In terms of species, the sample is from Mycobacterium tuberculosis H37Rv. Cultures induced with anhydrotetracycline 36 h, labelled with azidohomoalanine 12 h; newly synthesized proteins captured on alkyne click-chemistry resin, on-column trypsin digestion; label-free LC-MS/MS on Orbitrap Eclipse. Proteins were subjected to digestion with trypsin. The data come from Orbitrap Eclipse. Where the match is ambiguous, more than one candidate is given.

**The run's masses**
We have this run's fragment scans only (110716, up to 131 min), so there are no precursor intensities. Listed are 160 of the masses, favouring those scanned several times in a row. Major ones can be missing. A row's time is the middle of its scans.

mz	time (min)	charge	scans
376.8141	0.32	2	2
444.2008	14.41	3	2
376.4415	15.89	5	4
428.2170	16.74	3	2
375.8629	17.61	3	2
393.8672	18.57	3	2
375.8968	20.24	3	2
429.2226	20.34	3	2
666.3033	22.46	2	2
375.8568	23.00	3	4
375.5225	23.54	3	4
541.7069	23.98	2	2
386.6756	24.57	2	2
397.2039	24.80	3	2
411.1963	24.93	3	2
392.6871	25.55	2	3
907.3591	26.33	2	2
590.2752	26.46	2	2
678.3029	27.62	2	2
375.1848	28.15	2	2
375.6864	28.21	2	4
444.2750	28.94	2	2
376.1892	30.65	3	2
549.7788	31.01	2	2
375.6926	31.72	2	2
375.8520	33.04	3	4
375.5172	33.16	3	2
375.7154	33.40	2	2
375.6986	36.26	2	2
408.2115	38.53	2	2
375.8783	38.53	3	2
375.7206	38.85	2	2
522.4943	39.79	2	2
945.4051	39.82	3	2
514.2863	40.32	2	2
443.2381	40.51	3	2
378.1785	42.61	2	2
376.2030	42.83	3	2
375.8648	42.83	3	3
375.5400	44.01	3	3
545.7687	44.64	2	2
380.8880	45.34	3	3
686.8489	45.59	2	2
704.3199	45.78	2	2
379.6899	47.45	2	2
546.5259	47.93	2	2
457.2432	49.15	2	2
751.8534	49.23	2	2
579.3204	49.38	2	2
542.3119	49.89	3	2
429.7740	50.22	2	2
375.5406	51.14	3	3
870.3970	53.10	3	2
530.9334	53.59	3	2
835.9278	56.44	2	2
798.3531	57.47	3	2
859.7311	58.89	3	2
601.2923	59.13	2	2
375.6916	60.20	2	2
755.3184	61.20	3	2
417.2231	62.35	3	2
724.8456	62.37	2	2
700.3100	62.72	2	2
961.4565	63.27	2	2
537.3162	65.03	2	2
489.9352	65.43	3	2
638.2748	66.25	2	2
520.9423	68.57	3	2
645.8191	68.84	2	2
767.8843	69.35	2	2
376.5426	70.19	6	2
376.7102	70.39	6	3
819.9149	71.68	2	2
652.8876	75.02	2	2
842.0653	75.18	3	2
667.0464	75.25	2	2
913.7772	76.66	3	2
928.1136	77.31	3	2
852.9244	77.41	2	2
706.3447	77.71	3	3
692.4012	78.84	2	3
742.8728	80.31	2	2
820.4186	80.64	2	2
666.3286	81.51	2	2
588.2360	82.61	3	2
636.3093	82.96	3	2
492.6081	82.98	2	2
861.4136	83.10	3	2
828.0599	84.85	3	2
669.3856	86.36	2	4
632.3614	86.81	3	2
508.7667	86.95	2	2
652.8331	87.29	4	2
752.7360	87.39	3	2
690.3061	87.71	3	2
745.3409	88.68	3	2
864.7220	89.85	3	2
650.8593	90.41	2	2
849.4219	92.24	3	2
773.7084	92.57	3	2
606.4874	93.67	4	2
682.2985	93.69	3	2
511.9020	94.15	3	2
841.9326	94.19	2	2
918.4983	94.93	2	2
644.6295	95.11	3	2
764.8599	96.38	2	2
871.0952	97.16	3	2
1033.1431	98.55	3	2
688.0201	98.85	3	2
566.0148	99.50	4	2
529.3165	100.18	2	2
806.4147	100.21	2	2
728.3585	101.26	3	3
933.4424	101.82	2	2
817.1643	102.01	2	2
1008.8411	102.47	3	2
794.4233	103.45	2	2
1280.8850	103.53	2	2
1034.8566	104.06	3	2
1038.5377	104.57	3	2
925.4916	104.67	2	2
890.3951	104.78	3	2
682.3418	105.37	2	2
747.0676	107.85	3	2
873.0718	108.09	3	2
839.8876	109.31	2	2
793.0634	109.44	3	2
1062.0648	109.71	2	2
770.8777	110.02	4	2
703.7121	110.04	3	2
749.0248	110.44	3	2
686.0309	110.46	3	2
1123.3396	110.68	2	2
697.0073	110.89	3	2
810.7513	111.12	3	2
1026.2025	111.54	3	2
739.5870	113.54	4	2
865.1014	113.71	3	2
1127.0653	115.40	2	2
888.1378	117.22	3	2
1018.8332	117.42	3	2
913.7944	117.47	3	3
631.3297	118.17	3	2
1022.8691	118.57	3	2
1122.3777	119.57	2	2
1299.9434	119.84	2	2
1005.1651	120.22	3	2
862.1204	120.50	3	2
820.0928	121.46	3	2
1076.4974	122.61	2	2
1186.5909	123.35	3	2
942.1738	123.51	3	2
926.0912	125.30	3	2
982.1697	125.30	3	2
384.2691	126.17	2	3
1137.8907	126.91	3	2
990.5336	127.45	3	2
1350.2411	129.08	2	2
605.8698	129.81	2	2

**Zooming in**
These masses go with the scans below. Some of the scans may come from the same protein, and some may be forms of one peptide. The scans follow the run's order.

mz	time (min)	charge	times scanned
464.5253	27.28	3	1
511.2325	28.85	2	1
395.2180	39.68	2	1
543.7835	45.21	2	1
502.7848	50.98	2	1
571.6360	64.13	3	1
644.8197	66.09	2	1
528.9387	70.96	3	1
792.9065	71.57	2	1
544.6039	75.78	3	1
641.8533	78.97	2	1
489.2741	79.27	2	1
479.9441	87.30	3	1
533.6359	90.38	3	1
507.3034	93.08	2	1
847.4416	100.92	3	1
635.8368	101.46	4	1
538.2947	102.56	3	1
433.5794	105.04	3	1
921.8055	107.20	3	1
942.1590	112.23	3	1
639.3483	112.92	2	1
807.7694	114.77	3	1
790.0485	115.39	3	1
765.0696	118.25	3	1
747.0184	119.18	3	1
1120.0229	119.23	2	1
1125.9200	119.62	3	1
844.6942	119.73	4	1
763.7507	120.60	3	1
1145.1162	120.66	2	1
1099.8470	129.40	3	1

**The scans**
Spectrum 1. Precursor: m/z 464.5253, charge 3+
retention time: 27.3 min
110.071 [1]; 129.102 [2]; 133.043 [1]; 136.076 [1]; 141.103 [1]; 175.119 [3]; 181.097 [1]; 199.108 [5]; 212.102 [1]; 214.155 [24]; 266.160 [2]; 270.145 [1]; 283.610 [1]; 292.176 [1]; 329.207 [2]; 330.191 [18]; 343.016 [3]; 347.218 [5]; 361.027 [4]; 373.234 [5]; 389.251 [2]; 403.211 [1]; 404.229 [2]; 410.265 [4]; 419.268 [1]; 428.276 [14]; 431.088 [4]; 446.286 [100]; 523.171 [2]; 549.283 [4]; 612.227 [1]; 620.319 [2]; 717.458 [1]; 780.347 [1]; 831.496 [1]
Labelled peaks:
110.07: H immonium
133.04: C(cam) immonium
175.12: y_1
389.25: y_3
523.17: b_5-H2O
549.28: y_4
612.23: b_6
620.32: y_5
780.35: y_6
Top candidate: EGHC(cam)GAC(cam)AC(cam)TLR
Est. probability: 90%
Also possible: none
Source protein: 3-ketosteroid-9-alpha-monooxygenase, ferredoxin reductase component (hmp, P9WJ93)

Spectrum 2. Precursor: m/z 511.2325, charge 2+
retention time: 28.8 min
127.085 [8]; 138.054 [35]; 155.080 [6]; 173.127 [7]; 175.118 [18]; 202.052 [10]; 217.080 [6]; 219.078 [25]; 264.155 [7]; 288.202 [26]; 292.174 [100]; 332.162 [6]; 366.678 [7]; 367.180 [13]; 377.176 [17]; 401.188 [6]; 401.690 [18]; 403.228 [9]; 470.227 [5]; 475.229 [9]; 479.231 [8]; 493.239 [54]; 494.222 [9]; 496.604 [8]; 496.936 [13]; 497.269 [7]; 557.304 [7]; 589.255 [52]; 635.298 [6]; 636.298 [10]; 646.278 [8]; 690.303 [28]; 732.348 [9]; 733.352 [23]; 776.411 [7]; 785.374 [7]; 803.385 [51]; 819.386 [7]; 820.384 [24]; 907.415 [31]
Labelled peaks:
155.08: b_2-CH4SO
175.12: y_1
219.08: b_2
332.16: b_3
377.18: y_3
479.23: prec-CH4SO++
589.26: y_5
690.30: y_6
785.37: y_7-H2O
803.39: y_7
Top candidate: AM(ox)LTPDSDR
Est. probability: 99%
Also possible: none
Source protein: Doxorubicin resistance ATP-binding protein DrrA (drrA, P9WQL9)

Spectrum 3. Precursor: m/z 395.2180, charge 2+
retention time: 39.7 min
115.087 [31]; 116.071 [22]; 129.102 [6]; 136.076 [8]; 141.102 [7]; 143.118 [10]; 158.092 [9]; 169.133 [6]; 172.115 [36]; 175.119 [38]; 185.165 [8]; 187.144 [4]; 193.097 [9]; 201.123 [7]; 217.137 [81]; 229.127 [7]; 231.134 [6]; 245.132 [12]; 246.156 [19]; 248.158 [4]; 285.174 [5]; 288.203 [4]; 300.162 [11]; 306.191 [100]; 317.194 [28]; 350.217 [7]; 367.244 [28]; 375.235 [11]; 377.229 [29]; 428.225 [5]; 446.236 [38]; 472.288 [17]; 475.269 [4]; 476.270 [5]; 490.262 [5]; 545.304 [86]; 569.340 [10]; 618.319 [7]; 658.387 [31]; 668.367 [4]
Labelled peaks:
158.09: y_1-NH3
175.12: y_1
217.14: a_2
229.13: y_2-NH3
245.13: b_2
246.16: y_2
317.19: y_3
428.23: y_4-H2O
446.24: y_4
545.30: y_5
658.39: y_6
Top candidate: MLVEAAR
Est. probability: 99%
Also possible: none
Source protein: Doxorubicin resistance ATP-binding protein DrrA (drrA, P9WQL9)

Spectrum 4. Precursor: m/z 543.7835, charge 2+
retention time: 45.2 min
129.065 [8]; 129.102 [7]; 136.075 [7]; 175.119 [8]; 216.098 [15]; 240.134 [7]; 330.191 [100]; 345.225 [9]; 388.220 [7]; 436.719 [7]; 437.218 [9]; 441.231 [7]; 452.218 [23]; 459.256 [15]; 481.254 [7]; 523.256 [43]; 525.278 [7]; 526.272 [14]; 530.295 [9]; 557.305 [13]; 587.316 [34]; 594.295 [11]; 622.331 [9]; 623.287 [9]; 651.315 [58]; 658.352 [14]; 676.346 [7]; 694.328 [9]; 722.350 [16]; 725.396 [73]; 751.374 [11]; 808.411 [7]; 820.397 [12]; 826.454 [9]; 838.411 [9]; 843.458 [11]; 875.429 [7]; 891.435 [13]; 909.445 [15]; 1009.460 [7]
Labelled peaks:
175.12: y_1
345.23: y_3
436.72: y_8++
557.31: y_5
725.40: y_7
Top candidate: ITM(ox)PAPDGIR
Est. probability: 99%
Also possible: none
Source protein: Doxorubicin resistance ATP-binding protein DrrA (drrA, P9WQL9)
Likely interfering peptide: TNVGHLESAAGAASM(ox)AK, 3+, precursor 544.27. Ions: b_2 216.10, y_4 452.22, y_5 523.26, y_6 594.30, b_6 622.33, y_7 651.32, y_8 722.35, b_7 751.37, b_8 838.41, b_9 909.45, y_11 1009.46

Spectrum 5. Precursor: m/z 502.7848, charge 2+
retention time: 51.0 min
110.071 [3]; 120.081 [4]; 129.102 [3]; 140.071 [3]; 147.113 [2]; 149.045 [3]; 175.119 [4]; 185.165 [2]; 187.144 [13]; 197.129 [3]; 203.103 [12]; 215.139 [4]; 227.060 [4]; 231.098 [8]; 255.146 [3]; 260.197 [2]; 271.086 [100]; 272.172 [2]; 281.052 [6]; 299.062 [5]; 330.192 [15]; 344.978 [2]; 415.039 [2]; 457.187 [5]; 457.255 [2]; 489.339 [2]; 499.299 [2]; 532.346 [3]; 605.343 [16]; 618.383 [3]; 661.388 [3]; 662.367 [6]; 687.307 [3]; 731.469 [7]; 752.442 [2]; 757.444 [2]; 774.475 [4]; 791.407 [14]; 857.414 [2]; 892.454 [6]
Labelled peaks:
129.10: y_1-H2O
147.11: y_1
203.10: a_2
231.10: b_2
260.20: y_2
532.35: y_4
661.39: y_5
757.44: y_6-NH3
774.48: y_6
Top candidate: TELETK(carb)LK
Est. probability: 40%
Also possible: none

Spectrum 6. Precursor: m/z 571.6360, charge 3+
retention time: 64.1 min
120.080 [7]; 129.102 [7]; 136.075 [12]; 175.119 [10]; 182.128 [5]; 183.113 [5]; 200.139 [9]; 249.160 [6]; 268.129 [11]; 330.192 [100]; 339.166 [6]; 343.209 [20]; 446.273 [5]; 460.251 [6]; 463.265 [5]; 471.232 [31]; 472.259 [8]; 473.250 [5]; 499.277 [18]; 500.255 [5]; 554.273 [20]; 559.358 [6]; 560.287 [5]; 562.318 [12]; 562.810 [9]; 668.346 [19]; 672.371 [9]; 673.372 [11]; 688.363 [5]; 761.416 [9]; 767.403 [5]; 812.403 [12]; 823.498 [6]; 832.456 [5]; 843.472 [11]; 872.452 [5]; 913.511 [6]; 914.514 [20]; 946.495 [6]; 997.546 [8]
Labelled peaks:
120.08: b_2-H2O++
175.12: y_1
446.27: y_4
500.26: b_5
559.36: y_5
668.35: b_7
761.42: y_7
767.40: b_8
832.46: y_8
946.50: y_9
Top candidate: KQGGEPAVNASDLIASR
Est. probability: 99%
Also possible: none
Source protein: 3-hydroxyisobutyryl-CoA hydrolase (echA9, O53419)

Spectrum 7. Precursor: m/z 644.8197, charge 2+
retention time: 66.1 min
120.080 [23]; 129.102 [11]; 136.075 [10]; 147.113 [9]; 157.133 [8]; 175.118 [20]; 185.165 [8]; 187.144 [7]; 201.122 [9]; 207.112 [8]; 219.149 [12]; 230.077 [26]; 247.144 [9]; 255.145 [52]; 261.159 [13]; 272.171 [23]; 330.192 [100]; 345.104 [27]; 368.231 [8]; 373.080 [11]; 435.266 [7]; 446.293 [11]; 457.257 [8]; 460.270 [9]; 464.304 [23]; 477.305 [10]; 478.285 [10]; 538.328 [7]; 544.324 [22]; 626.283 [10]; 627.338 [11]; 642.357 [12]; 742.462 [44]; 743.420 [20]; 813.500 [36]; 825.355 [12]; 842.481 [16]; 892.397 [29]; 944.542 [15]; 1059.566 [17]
Labelled peaks:
175.12: y_1
230.08: b_2
345.10: b_3
544.32: y_5
742.46: y_7
813.50: y_8
944.54: y_9
1059.57: y_10
Top candidate: NDDMAVVVNGVR
Est. probability: 99%
Also possible: none
Source protein: Doxorubicin resistance ATP-binding protein DrrA (drrA, P9WQL9)

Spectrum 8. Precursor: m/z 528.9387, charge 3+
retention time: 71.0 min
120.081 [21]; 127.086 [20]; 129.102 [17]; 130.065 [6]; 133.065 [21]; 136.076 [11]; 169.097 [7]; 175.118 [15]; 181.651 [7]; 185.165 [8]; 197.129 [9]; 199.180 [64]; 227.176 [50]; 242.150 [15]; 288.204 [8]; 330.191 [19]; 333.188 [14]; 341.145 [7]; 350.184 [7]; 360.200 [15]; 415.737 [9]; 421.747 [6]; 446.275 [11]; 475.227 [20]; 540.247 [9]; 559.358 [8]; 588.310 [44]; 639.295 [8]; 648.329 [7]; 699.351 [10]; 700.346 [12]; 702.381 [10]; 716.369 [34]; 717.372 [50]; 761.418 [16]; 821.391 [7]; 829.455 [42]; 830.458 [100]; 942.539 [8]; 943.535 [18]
Relative to scan 6, the neutral mass is about 128.09 Da lighter. Recurring here: that scan's y_1, y_4, y_5 and y_7. Moved by the same mass: that scan's b_7 to 540.25 (b_6 here).
Labelled peaks:
175.12: y_1
333.19: y_3
446.28: y_4
540.25: b_6
559.36: y_5
761.42: y_7
Top candidate: QGGEPAVNASDLIASR
Est. probability: 90%
Also possible: none
Source protein: 3-hydroxyisobutyryl-CoA hydrolase (echA9, O53419)

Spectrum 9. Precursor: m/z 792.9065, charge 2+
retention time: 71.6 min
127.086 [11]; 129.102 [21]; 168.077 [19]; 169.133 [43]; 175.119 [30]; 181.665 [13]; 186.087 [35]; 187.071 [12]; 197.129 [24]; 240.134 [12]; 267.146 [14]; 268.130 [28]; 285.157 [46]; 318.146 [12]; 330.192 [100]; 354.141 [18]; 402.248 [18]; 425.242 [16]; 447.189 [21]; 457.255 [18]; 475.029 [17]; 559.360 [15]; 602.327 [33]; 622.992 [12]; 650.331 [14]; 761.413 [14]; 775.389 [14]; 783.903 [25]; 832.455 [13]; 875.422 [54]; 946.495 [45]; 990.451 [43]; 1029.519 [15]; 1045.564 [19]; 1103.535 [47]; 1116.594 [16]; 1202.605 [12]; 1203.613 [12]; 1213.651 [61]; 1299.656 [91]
The same neutral mass as scan 8, in a different charge state. Shared peaks include scan 8's y_1, y_5 and y_7.
Labelled peaks:
168.08: b_2-H2O
175.12: y_1
186.09: b_2
354.14: b_4-H2O
559.36: y_5
761.41: y_7
783.90: prec-H2O++
832.46: y_8
946.50: y_9
1045.56: y_10
1116.59: y_11
1213.65: y_12
Top candidate: QGGEPAVNASDLIASR
Est. probability: 99%
Also possible: none
Source protein: 3-hydroxyisobutyryl-CoA hydrolase (echA9, O53419)
Likely interfering peptide: QGVPVLDGTDAEGVAR, 2+, precursor 792.41. Ions: b_3 285.16, y_4 402.25, y_6 602.33, y_9 875.42, y_10 990.45, y_11 1103.54, y_12 1202.61, y_13 1299.66

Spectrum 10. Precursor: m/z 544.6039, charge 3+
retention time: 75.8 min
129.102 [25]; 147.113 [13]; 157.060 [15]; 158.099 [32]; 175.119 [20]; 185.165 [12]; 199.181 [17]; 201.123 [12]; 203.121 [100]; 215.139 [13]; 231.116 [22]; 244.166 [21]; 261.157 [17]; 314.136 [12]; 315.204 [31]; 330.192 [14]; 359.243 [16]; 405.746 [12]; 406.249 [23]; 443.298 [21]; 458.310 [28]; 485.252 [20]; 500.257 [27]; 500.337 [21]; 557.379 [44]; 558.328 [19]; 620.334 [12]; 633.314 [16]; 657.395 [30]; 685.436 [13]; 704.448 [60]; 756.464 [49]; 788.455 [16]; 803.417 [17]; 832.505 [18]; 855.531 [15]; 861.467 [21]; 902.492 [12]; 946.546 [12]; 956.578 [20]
Labelled peaks:
175.12: y_1
633.31: y_5
803.42: y_7
902.49: y_8
Top candidate: GLC(cam)AGGDVVAVYHSAR
Est. probability: 90%
Also possible: none
Source protein: 3-hydroxyisobutyryl-CoA hydrolase (echA9, O53419)
Likely interfering peptide: MVLTTETVVVDKPAK, 3+, precursor 544.31. Ions: y_1 147.11, b_2 231.12, y_3 315.20, y_4 443.30, y_5 558.33, y_6 657.40, y_7 756.46, y_8 855.53, y_9 956.58

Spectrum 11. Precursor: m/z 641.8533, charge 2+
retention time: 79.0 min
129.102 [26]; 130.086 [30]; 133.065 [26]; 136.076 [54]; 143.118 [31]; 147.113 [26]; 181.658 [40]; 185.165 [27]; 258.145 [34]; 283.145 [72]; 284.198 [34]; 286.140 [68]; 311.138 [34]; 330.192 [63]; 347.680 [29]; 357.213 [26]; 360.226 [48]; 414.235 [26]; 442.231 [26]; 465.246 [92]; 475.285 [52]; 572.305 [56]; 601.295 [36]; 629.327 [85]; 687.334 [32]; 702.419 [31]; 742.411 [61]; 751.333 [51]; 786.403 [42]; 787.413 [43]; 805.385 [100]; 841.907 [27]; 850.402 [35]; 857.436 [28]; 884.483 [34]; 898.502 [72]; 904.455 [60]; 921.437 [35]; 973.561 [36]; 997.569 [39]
Labelled peaks:
129.10: y_1-H2O
130.09: y_1-NH3
147.11: y_1
258.15: a_3
286.14: b_3
414.24: y_9++
601.30: y_7
884.48: y_10
997.57: y_11
Top candidate: GEVIGLLGPN(deam)GAGK
Est. probability: 70%
Also possible: none
Source protein: Doxorubicin resistance ATP-binding protein DrrA (drrA, P9WQL9), if the peptide is right

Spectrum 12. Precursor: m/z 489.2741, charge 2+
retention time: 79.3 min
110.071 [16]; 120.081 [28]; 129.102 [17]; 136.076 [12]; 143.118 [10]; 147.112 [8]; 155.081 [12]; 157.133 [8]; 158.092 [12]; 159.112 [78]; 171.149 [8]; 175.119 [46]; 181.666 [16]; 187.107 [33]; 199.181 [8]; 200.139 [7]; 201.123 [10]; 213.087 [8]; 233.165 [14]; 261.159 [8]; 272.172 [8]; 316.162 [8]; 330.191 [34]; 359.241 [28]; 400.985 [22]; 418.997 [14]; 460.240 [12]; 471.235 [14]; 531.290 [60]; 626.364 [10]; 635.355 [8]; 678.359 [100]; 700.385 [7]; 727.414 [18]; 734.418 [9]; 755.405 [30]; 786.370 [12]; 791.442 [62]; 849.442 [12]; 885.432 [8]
Labelled peaks:
120.08: F immonium
158.09: y_1-NH3
159.11: a_2
175.12: y_1
187.11: b_2
233.17: int. IF-CO
261.16: int. IF
359.24: y_3
531.29: y_5
678.36: y_6
791.44: y_7
Top candidate: SVIFGDALR
Est. probability: 99%
Also possible: none
Source protein: 3-ketosteroid-9-alpha-monooxygenase, ferredoxin reductase component (hmp, P9WJ93)

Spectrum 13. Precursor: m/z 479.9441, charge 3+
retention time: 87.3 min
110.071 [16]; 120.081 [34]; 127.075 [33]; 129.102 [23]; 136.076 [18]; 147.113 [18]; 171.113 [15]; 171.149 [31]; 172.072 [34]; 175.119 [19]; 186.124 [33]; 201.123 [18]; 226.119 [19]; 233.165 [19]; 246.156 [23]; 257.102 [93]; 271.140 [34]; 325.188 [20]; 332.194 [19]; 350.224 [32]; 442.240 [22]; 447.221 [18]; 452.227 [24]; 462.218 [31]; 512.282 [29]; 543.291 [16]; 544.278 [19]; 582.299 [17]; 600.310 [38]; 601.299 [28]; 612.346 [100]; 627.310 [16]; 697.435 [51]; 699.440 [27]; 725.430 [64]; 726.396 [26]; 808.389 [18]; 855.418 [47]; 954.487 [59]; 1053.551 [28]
Labelled peaks:
129.10: y_1-H2O
147.11: y_1
186.12: y_2-H2O
332.19: y_4
442.24: b_4
543.29: y_6
600.31: y_7
612.35: b_6
697.44: a_7
725.43: b_7
Top candidate: RGEVIGLLGPNGAGK
Est. probability: 99%
Also possible: none
Source protein: Doxorubicin resistance ATP-binding protein DrrA (drrA, P9WQL9)
Likely interfering peptide: LGNVVVEVDHLDK, 3+, precursor 479.60. Ions: b_2 171.11, y_4 512.28, y_5 627.31, y_7 855.42, y_8 954.49, y_9 1053.55

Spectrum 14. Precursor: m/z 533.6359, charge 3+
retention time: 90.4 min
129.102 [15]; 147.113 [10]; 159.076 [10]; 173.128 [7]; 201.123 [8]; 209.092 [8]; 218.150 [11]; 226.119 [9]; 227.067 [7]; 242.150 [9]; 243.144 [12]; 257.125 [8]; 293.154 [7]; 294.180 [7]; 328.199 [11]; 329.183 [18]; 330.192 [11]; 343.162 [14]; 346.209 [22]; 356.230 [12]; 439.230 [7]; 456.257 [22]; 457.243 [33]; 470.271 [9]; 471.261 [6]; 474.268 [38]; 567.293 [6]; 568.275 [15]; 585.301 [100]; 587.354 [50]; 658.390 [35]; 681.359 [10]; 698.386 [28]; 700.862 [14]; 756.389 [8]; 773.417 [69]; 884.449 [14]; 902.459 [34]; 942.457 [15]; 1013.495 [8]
Labelled peaks:
201.12: a_2
293.15: b_5++
294.18: y_5++
470.27: int. EARI
567.29: b_5-H2O
568.28: b_5-NH3
585.30: b_5
587.35: y_5
658.39: y_6
681.36: b_6-NH3
698.39: b_6
Top candidate: IDEARIELADIALR selected as M+1
Est. probability: 40%
Also possible: none
Source protein: Doxorubicin resistance ATP-binding protein DrrA (drrA, P9WQL9), if the peptide is right

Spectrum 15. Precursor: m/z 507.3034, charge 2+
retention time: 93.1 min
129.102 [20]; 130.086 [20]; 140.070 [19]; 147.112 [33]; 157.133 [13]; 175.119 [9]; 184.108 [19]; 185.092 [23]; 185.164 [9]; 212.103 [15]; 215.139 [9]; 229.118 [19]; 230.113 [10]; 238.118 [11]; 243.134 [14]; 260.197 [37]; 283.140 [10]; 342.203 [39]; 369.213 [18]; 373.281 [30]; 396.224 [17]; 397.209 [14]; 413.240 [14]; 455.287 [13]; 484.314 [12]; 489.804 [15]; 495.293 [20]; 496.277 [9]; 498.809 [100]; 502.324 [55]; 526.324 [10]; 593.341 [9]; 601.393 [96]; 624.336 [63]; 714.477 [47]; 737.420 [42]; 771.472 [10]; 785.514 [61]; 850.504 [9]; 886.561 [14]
Labelled peaks:
175.12: y_1
215.14: a_2
243.13: b_2
771.47: y_7
Top candidate: IELADIALR
Est. probability: 90%
Also possible: none
Source protein: Doxorubicin resistance ATP-binding protein DrrA (drrA, P9WQL9)
Likely interfering peptide: QTALVELLK, 2+, precursor 507.81. Ions: y_1 147.11, b_2 230.11, y_2 260.20, y_3 373.28, y_4 502.32, y_5 601.39, y_6 714.48, y_7 785.51, y_8 886.56

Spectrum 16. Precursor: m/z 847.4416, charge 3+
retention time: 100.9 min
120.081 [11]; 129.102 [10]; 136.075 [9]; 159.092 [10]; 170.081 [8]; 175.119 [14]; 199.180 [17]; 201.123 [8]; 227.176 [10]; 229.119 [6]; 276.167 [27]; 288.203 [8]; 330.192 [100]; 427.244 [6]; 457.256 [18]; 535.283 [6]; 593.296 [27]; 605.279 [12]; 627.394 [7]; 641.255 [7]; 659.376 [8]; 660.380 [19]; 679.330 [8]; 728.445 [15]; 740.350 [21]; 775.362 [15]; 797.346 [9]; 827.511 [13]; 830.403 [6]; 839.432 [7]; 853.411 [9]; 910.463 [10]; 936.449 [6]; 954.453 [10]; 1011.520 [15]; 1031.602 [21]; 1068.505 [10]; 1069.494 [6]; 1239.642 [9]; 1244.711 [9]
Labelled peaks:
120.08: F immonium
129.10: y_1-H2O
627.39: y_5
641.26: b_6
728.45: y_6
775.36: b_16-NH3++
827.51: y_7
853.41: b_8
936.45: b_9-H2O
954.45: b_9
1031.60: y_9
1068.51: b_10
1244.71: y_12
Top candidate: TGESHEVLTNVEGGVGFVTLNRPK
Est. probability: 90%
Also possible: none
Source protein: 3-hydroxyisobutyryl-CoA hydrolase (echA9, O53419)
Likely interfering peptide: LLASGELTAVFPEGYK, 2+, precursor 847.96. Ions: b_2 227.18, y_5 593.30, y_7 839.43, y_8 910.46, y_9 1011.52

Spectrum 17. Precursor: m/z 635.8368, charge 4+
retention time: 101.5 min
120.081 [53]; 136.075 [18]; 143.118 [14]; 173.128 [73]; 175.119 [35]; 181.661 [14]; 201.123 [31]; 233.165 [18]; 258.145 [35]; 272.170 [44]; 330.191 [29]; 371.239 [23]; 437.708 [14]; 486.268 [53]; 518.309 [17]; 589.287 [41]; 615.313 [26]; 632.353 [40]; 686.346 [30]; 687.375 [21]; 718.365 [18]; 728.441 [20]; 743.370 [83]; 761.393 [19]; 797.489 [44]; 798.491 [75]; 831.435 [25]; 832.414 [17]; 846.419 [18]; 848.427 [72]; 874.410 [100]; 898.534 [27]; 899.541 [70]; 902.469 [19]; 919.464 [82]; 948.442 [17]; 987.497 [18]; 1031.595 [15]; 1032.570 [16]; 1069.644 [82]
Labelled peaks:
120.08: F immonium
687.38: y_13++
728.44: y_6
948.44: b_19-H2O++
1031.60: y_9
Top candidate: TGESHEVLTNVEGGVGFVTLNRPK
Est. probability: 60%
Also possible: none
Source protein: 3-hydroxyisobutyryl-CoA hydrolase (echA9, O53419), if the peptide is right

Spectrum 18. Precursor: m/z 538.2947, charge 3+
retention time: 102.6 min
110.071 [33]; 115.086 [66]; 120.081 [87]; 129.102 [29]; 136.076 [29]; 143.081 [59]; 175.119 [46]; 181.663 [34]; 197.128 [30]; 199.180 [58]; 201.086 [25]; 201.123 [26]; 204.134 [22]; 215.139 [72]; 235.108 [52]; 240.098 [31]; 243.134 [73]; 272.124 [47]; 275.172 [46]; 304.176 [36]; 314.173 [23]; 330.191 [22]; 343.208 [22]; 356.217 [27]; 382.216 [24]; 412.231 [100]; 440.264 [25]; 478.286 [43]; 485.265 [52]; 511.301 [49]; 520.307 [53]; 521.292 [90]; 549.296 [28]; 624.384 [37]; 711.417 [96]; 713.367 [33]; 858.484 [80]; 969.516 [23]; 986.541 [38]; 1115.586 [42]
Labelled peaks:
110.07: H immonium
115.09: a_2
120.08: F immonium
129.10: y_1-H2O
143.08: b_2
201.09: int. AE
201.12: int. SL
204.13: y_2
215.14: int. EL-CO
235.11: int. FS
243.13: int. EL
272.12: b_3
275.17: y_3
314.17: int. AEL
356.22: int. ELL
412.23: y_4
485.27: y_9-NH3++
511.30: y_5
549.30: y_10-H2O++
624.38: y_6
711.42: y_7
858.48: y_8
969.52: y_9-NH3
986.54: y_9
1115.59: y_10
Top candidate: AAELLEQFSLVHAGK
Est. probability: 99%
Also possible: none
Source protein: Doxorubicin resistance ATP-binding protein DrrA (drrA, P9WQL9)

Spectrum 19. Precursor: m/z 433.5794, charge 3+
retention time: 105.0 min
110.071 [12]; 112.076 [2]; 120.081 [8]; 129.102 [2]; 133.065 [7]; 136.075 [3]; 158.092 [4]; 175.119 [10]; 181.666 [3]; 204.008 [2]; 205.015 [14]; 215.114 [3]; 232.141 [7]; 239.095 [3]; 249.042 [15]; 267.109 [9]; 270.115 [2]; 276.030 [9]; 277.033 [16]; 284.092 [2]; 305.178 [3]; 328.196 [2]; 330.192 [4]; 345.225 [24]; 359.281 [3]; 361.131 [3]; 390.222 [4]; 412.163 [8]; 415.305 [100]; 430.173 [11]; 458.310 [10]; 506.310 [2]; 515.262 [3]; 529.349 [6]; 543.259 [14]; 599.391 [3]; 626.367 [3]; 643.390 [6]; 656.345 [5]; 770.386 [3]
Labelled peaks:
110.07: H immonium
136.08: Y immonium
158.09: y_1-NH3
175.12: y_1
215.11: y_2-NH3
232.14: y_2
267.11: b_2
328.20: y_3-NH3
345.23: y_3
412.16: b_3-H2O
430.17: b_3
458.31: y_4
515.26: a_4
529.35: y_5
543.26: b_4
626.37: y_6-NH3
643.39: y_6
656.35: b_5
770.39: b_6
Top candidate: HEYLLNALIGR
Est. probability: 99%
Also possible: none
Source protein: 3-hydroxyisobutyryl-CoA hydrolase (echA9, O53419)

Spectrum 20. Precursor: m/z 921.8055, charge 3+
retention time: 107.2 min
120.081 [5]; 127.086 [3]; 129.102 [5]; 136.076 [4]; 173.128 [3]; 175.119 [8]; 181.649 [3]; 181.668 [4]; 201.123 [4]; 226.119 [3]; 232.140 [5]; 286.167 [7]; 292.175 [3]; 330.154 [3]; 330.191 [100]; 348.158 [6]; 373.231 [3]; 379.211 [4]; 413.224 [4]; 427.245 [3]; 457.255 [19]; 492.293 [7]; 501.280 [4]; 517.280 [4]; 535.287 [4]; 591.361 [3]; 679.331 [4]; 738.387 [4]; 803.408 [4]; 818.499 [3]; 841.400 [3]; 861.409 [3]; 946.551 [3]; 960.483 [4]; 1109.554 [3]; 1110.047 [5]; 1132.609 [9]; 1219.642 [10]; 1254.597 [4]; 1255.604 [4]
Labelled peaks:
120.08: F immonium
173.13: a_2
175.12: y_1
201.12: b_2
232.14: y_2
348.16: b_3
379.21: y_3
492.29: y_4
591.36: y_5
861.41: b_8
946.55: y_8
960.48: b_9
1132.61: y_10
1219.64: y_11
Top candidate: SIM(ox)VTGQQVAVDDALSGEQNLVLFGR
Est. probability: 99%
Also possible: none
Source protein: Doxorubicin resistance ATP-binding protein DrrA (drrA, P9WQL9)

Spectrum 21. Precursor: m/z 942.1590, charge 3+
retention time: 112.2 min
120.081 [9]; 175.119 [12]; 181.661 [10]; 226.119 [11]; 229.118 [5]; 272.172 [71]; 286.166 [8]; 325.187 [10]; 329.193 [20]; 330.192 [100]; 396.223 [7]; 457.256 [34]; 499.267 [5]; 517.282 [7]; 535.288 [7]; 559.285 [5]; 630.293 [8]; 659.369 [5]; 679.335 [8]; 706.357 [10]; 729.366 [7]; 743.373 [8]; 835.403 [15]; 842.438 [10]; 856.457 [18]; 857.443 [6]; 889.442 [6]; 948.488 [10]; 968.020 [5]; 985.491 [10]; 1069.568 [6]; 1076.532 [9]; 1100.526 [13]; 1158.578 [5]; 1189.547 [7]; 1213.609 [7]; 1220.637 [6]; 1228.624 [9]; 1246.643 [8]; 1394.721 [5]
Labelled peaks:
120.08: F immonium
175.12: y_1
229.12: b_2
272.17: y_2
325.19: int. VQP
396.22: int. PQVA
630.29: b_6
743.37: b_7
842.44: b_8
856.46: y_8
985.49: y_9
1069.57: b_10
1100.53: y_10
1213.61: y_11
Top candidate: IDIAC(cam)GLVVQPQVAFLDEPTTGLDPR
Est. probability: 90%
Also possible: none
Source protein: Doxorubicin resistance ATP-binding protein DrrA (drrA, P9WQL9)

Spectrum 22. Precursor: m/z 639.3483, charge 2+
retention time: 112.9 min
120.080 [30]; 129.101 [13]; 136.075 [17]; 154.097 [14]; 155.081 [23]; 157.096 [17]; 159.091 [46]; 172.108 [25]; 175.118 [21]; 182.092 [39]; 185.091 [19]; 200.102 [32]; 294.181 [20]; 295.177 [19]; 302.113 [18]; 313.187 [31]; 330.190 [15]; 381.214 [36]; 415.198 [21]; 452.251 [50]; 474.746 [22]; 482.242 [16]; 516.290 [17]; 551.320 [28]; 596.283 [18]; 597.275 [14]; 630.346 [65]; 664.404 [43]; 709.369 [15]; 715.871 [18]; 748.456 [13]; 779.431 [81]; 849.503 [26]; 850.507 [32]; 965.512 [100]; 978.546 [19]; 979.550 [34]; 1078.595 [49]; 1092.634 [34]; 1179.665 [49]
Labelled peaks:
120.08: F immonium
129.10: y_1-H2O
159.09: W immonium
172.11: a_2
182.09: b_2-H2O
200.10: b_2
294.18: y_2
295.18: b_3-H2O
302.11: int. WD
313.19: b_3
381.21: y_3
415.20: int. IWD
452.25: y_4
474.75: y_8-NH3++
482.24: b_4-NH3
551.32: y_5
596.28: b_5-H2O
630.35: prec-H2O++
664.40: y_6
709.37: b_6-H2O
779.43: y_7
965.51: y_8
1078.60: y_9
Top candidate: QAIWDLVASFK
Est. probability: 99%
Also possible: none
Source protein: Doxorubicin resistance ATP-binding protein DrrA (drrA, P9WQL9)

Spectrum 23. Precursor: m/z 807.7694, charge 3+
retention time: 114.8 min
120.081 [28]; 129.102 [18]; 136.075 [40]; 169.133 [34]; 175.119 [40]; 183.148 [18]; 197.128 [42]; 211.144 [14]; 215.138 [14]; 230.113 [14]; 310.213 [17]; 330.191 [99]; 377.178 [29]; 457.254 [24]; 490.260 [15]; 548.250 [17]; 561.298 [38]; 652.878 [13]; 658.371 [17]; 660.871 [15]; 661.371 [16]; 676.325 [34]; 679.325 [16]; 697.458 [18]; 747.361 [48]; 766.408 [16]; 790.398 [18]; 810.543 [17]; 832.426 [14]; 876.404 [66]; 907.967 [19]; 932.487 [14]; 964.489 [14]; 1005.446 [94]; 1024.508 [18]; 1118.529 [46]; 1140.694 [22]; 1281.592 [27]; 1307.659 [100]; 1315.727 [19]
Labelled peaks:
136.08: Y immonium
175.12: y_1
197.13: int. TL-H2O
215.14: int. TL
230.11: int. TQ
377.18: y_3
490.26: y_4
561.30: y_5
676.33: y_6
697.46: b_7
747.36: y_7
810.54: b_8
876.40: y_8
1005.45: y_9
1118.53: y_10
1140.69: b_11
1281.59: y_11
Top candidate: KLGIATLLTTQYLEEADALSDR
Est. probability: 99%
Also possible: none
Source protein: Doxorubicin resistance ATP-binding protein DrrA (drrA, P9WQL9)

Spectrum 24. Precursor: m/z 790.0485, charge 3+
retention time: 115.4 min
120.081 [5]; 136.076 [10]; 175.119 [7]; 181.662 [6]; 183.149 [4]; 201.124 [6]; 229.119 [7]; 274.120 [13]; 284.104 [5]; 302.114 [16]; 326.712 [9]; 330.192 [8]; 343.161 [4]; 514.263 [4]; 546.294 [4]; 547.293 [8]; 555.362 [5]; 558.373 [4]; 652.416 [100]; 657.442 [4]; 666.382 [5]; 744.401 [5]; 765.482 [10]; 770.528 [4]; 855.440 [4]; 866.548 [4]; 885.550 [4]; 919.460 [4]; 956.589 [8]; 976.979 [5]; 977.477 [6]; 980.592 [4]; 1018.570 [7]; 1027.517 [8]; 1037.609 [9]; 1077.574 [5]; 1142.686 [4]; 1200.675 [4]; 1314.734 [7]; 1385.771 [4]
Labelled peaks:
136.08: Y immonium
274.12: a_2
284.10: b_2-H2O
302.11: b_2
558.37: y_5
657.44: y_6
770.53: y_7
885.55: y_8
919.46: y_17++
956.59: y_9
976.98: y_18++
977.48: y_18++ isotope
1142.69: y_11
1314.73: y_13
1385.77: y_14
Top candidate: DWIDEC(cam)YAGDSVADIVAALRK selected as M+1
Est. probability: 99%
Also possible: none
Source protein: 3-hydroxyisobutyryl-CoA hydrolase (echA9, O53419)

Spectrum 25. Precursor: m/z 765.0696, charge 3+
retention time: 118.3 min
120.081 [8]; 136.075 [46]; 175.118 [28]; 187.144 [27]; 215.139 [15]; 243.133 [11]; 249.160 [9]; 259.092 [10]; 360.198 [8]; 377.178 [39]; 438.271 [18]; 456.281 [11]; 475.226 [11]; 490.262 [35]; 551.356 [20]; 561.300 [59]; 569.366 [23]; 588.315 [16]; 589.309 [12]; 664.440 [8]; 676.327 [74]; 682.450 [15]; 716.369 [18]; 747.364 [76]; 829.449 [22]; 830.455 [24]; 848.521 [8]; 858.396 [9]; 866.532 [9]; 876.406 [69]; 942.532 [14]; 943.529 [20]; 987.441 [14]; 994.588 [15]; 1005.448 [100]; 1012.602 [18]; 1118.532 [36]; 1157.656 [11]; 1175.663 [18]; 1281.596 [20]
Compared with scan 23, this peptide measures about 128.10 Da lighter. The peaks in common include scan 23's y_4, y_5, y_6, y_7, y_8, y_9, y_10 and y_11. Moved by the same mass: scan 23's b_7 to 569.37 (b_6 here), b_8 to 682.45 (b_7 here), b_11 to 1012.60 (b_10 here).
Labelled peaks:
136.08: Y immonium
175.12: y_1
187.14: int. TL-CO
215.14: int. TL
243.13: int. LE
259.09: int. EE
377.18: y_3
438.27: b_5-H2O
456.28: b_5
490.26: y_4
551.36: b_6-H2O
561.30: y_5
569.37: b_6
664.44: b_7-H2O
676.33: y_6
682.45: b_7
747.36: y_7
858.40: y_8-H2O
866.53: b_9-H2O
876.41: y_8
987.44: y_9-H2O
994.59: b_10-H2O
1005.45: y_9
1012.60: b_10
1118.53: y_10
1157.66: b_11-H2O
1175.66: b_11
1281.60: y_11
Top candidate: LGIATLLTTQYLEEADALSDR
Est. probability: 99%
Also possible: none
Source protein: Doxorubicin resistance ATP-binding protein DrrA (drrA, P9WQL9)

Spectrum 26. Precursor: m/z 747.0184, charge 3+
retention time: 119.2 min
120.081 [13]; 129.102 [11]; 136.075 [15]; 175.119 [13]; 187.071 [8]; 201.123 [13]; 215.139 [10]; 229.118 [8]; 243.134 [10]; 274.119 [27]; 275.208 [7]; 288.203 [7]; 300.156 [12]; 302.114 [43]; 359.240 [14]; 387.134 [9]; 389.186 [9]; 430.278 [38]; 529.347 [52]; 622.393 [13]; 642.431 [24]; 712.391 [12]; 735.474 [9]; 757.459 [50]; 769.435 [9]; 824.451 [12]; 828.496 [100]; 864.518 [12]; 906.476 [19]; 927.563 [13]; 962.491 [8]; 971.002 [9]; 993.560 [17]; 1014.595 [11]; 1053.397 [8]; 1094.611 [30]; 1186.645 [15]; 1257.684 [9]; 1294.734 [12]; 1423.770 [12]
Labelled peaks:
136.08: Y immonium
175.12: y_1
201.12: int. ID-CO
229.12: int. ID
274.12: a_2
288.20: y_2
302.11: b_2
359.24: y_3
430.28: y_4
529.35: y_5
642.43: y_6
757.46: y_7
828.50: y_8
927.56: y_9
1014.60: y_10
1053.40: b_8
1186.65: y_12
1257.68: y_13
Top candidate: DWIDEC(cam)YAGDSVADIVAALR
Est. probability: 99%
Also possible: none
Source protein: 3-hydroxyisobutyryl-CoA hydrolase (echA9, O53419)
Likely interfering peptide: ADLEM(ox)QIESLTEELAYLKK, 3+, precursor 747.39. Ions: b_2 187.07, y_2 275.21, b_3 300.16, y_5 622.39, y_6 735.47, y_7 864.52, y_8 993.56, y_9 1094.61, y_11 1294.73, y_12 1423.77

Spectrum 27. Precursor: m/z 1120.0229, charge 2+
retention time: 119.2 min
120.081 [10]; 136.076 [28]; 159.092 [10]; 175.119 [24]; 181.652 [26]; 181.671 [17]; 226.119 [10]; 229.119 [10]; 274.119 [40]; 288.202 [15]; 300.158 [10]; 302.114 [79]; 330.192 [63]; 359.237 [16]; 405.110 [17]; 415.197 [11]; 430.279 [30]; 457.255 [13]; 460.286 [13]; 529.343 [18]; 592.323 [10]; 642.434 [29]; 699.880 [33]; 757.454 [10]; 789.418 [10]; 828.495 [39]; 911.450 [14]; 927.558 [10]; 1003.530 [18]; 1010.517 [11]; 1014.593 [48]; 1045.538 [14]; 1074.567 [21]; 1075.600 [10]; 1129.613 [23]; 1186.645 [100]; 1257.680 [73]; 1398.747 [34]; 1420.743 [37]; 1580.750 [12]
The same neutral mass as scan 26, at another charge and at about the same time. The peaks in common include that scan's y_5, y_6, y_7, y_8, y_9, y_10, y_12 and y_13.
Labelled peaks:
136.08: Y immonium
159.09: W immonium
175.12: y_1
229.12: int. ID
274.12: a_2
288.20: y_2
300.16: int. ADI
302.11: b_2
359.24: y_3
405.11: int. DEC(cam)
415.20: b_3
430.28: y_4
529.34: y_5
642.43: y_6
757.45: y_7
828.50: y_8
927.56: y_9
1014.59: y_10
1129.61: y_11
1186.65: y_12
1257.68: y_13
1420.74: y_14
1580.75: y_15
Top candidate: DWIDEC(cam)YAGDSVADIVAALR
Est. probability: 99%
Also possible: none
Source protein: 3-hydroxyisobutyryl-CoA hydrolase (echA9, O53419)

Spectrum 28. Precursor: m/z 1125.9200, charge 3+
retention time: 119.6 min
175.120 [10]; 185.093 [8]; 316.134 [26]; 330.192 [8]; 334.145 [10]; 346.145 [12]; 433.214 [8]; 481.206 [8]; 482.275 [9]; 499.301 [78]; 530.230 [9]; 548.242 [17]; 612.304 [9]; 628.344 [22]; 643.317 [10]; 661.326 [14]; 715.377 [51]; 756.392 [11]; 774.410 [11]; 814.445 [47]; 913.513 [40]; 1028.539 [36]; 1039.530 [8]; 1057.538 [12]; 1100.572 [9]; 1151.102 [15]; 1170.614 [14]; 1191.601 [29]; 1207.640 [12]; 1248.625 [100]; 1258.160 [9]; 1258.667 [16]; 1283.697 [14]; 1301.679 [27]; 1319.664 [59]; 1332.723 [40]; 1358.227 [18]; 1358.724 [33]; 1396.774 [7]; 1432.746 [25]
Labelled peaks:
175.12: y_1
185.09: b_2-H2O
316.13: b_3-H2O
334.15: b_3
346.15: int. MVD
433.21: b_4
482.28: y_5-NH3
499.30: y_5
530.23: b_5-H2O
548.24: b_5
628.34: y_6
643.32: b_6-H2O
661.33: b_6
715.38: y_7
756.39: b_7-H2O
774.41: b_7
814.45: y_8
913.51: y_9
1028.54: y_10
1100.57: y_22++
1151.10: y_23++
1191.60: y_11
1207.64: y_24++
1248.63: y_12
1258.16: y_25++
1258.67: y_25++ isotope
1301.68: y_26++
1319.66: y_13
1332.72: b_12
1358.23: y_27++
1358.72: y_27++ isotope
1432.75: y_14
Top candidate: TTMVDILSTLTRPDAGSAIIAGYDVVSEPAGVR
Est. probability: 99%
Also possible: none
Source protein: Doxorubicin resistance ATP-binding protein DrrA (drrA, P9WQL9)

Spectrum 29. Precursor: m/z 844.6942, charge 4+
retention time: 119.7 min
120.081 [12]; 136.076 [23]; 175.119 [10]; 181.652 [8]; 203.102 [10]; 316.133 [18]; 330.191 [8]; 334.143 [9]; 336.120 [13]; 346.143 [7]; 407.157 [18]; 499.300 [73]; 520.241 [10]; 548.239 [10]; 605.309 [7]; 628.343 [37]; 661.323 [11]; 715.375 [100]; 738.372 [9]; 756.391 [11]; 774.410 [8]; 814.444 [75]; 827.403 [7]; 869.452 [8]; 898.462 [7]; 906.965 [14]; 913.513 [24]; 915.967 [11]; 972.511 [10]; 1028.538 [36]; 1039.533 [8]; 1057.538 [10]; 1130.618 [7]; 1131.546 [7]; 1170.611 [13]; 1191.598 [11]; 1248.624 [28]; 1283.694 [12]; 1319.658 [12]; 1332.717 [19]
Same neutral mass as scan 28, in a different charge state and at about the same time. The peaks in common include that scan's y_6, y_7, y_8, y_9, y_10, y_11, y_12 and y_13.
Labelled peaks:
136.08: Y immonium
175.12: y_1
203.10: b_2
316.13: b_3-H2O
334.14: b_3
336.12: int. GYD
346.14: int. MVD
407.16: int. AGYD
499.30: y_5
520.24: a_5
548.24: b_5
628.34: y_6
661.32: b_6
715.38: y_7
756.39: b_7-H2O
774.41: b_7
814.44: y_8
906.97: b_18-H2O++
913.51: y_9
915.97: b_18++
972.51: b_19++
1028.54: y_10
1191.60: y_11
1248.62: y_12
1319.66: y_13
1332.72: b_12
Top candidate: TTMVDILSTLTRPDAGSAIIAGYDVVSEPAGVR
Est. probability: 99%
Also possible: none
Source protein: Doxorubicin resistance ATP-binding protein DrrA (drrA, P9WQL9)

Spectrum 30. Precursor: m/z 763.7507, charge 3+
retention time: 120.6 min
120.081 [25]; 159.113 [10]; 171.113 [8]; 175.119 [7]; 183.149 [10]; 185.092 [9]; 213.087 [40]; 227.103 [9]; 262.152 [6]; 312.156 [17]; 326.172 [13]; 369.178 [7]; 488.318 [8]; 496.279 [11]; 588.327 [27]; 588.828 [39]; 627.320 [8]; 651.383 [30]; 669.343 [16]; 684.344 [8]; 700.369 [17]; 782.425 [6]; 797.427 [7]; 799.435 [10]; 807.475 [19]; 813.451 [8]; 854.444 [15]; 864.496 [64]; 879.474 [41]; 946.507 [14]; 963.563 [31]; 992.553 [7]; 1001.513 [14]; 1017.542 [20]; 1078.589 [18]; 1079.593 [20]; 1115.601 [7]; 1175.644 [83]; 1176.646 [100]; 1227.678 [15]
Labelled peaks:
120.08: F immonium
171.11: b_2
175.12: y_1
185.09: int. PD-CO
213.09: int. PD
227.10: int. PE
262.15: y_2
312.16: int. PDV
326.17: int. PEV
369.18: int. PDVG
488.32: y_4
496.28: int. PEVGI
588.33: y_11++
588.83: y_11++ isotope
627.32: b_6
651.38: y_5
684.34: b_7
797.43: b_8
807.48: y_7
854.44: b_9
864.50: y_8
963.56: y_9
1001.51: b_10
1078.59: y_10
1079.59: y_10 isotope
1175.64: y_11
1176.65: y_11 isotope
Top candidate: VAMPEVGIGFIPDVGGVYLLSR
Est. probability: 99%
Also possible: none
Source protein: 3-hydroxyisobutyryl-CoA hydrolase (echA9, O53419)
Likely interfering peptide: SVNPIAFVYNYLK, 2+, precursor 764.41. Ions: y_5 700.37, y_6 799.44, y_7 946.51, y_8 1017.54, y_10 1227.68

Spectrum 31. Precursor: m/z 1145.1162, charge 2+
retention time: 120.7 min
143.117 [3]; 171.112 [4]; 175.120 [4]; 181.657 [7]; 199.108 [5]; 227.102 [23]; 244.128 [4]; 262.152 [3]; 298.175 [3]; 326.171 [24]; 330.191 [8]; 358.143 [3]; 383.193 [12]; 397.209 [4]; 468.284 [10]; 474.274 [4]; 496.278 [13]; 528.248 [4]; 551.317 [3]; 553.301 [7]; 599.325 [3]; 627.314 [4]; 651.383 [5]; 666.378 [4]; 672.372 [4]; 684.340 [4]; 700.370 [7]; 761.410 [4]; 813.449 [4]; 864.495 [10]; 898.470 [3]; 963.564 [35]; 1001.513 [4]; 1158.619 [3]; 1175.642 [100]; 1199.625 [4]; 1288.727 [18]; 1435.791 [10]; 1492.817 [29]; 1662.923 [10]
Same neutral mass as scan 30, at another charge and at about the same time. The peaks in common include that scan's b_7, b_10, y_1, y_2, y_5, y_8, y_9 and y_11.
Labelled peaks:
143.12: a_2
171.11: b_2
175.12: y_1
199.11: int. PE-CO
227.10: int. PE
262.15: y_2
326.17: int. PEV
358.14: int. MPE
383.19: int. PEVG
496.28: int. PEVGI
528.25: b_5
553.30: int. PEVGIG
599.33: a_6
627.31: b_6
651.38: y_5
684.34: b_7
864.50: y_8
963.56: y_9
1001.51: b_10
1158.62: y_11-NH3
1175.64: y_11
1288.73: y_12
1435.79: y_13
1492.82: y_14
1662.92: y_16
Top candidate: VAMPEVGIGFIPDVGGVYLLSR
Est. probability: 99%
Also possible: none
Source protein: 3-hydroxyisobutyryl-CoA hydrolase (echA9, O53419)

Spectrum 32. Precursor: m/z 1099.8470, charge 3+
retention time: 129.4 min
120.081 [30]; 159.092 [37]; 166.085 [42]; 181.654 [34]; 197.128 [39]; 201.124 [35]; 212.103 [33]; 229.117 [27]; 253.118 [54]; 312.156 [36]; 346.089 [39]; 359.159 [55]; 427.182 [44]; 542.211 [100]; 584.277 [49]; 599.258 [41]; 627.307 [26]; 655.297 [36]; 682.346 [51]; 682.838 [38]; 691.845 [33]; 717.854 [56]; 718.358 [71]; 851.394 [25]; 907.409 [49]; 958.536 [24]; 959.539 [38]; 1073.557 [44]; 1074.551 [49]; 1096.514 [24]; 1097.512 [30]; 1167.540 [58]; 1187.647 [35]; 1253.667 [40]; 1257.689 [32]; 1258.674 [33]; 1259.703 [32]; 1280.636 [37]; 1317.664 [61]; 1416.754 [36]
Labelled peaks:
120.08: F immonium
159.09: W immonium
166.09: y_1
212.10: b_2
253.12: y_2
312.16: int. PVD
346.09: int. DDD
359.16: int. TAAD
427.18: int. PVDD
542.21: int. PVDDD
599.26: b_5
655.30: int. PVDDDL
907.41: y_8
1096.51: b_10
1097.51: b_10 isotope
1167.54: b_11
1280.64: b_12
Top candidate: NPNWSPATLDAITAADIEAYFEPVDDDLSF
Est. probability: 90%
Also possible: none
Source protein: 3-hydroxyisobutyryl-CoA hydrolase (echA9, O53419)

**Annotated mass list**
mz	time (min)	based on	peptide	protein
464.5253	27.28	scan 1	EGHC(cam)GAC(cam)AC(cam)TLR	hmp
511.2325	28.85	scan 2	AM(ox)LTPDSDR	drrA
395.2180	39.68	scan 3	MLVEAAR	drrA
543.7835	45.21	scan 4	ITM(ox)PAPDGIR	drrA
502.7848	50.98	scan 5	TELETK(carb)LK (only a guess)	-
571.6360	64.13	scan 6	KQGGEPAVNASDLIASR	echA9
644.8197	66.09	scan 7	NDDMAVVVNGVR	drrA
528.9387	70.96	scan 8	QGGEPAVNASDLIASR	echA9
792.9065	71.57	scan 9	QGGEPAVNASDLIASR	echA9
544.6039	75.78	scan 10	GLC(cam)AGGDVVAVYHSAR	echA9
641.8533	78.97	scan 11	GEVIGLLGPN(deam)GAGK (uncertain)	drrA, if the peptide is right
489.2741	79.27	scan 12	SVIFGDALR	hmp
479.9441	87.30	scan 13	RGEVIGLLGPNGAGK	drrA
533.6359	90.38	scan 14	IDEARIELADIALR selected as M+1 (only a guess)	drrA, if the peptide is right
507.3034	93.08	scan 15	IELADIALR	drrA
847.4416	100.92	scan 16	TGESHEVLTNVEGGVGFVTLNRPK	echA9
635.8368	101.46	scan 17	TGESHEVLTNVEGGVGFVTLNRPK (uncertain)	echA9, if the peptide is right
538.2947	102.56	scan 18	AAELLEQFSLVHAGK	drrA
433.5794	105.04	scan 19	HEYLLNALIGR	echA9
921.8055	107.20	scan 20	SIM(ox)VTGQQVAVDDALSGEQNLVLFGR	drrA
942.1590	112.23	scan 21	IDIAC(cam)GLVVQPQVAFLDEPTTGLDPR	drrA
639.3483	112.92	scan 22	QAIWDLVASFK	drrA
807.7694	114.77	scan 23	KLGIATLLTTQYLEEADALSDR	drrA
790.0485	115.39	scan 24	DWIDEC(cam)YAGDSVADIVAALRK selected as M+1	echA9
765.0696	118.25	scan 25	LGIATLLTTQYLEEADALSDR	drrA
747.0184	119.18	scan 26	DWIDEC(cam)YAGDSVADIVAALR	echA9
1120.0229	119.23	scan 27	DWIDEC(cam)YAGDSVADIVAALR	echA9
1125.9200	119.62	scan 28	TTMVDILSTLTRPDAGSAIIAGYDVVSEPAGVR	drrA
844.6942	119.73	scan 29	TTMVDILSTLTRPDAGSAIIAGYDVVSEPAGVR	drrA
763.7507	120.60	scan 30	VAMPEVGIGFIPDVGGVYLLSR	echA9
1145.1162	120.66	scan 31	VAMPEVGIGFIPDVGGVYLLSR	echA9
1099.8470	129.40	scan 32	NPNWSPATLDAITAADIEAYFEPVDDDLSF	echA9

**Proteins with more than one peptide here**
- Scans 1 and 12: 2 peptides of 3-ketosteroid-9-alpha-monooxygenase, ferredoxin reductase component (hmp, P9WJ93). These scans cover residues 168-176 and 307-318 of its 358 residues.
- Scans 2, 3, 4, 7, 13, 15, 18, 20, 21, 22, 23, 25, 28 and 29: 13 peptides of Doxorubicin resistance ATP-binding protein DrrA (drrA, P9WQL9). These scans cover residues 3-14, 34-81, 83-108, 121-135, 149-174, 177-209, 263-288 and 295-303 of its 331 residues. Scans 11 and 14 may belong here too.
- Scans 6, 8, 9, 10, 16, 19, 24, 26, 27, 30, 31 and 32: 9 peptides of 3-hydroxyisobutyryl-CoA hydrolase (echA9, O53419). These scans cover residues 2-25, 63-78, 90-100, 135-156, 225-261 and 316-345 of its 345 residues. Scan 17 may belong here too.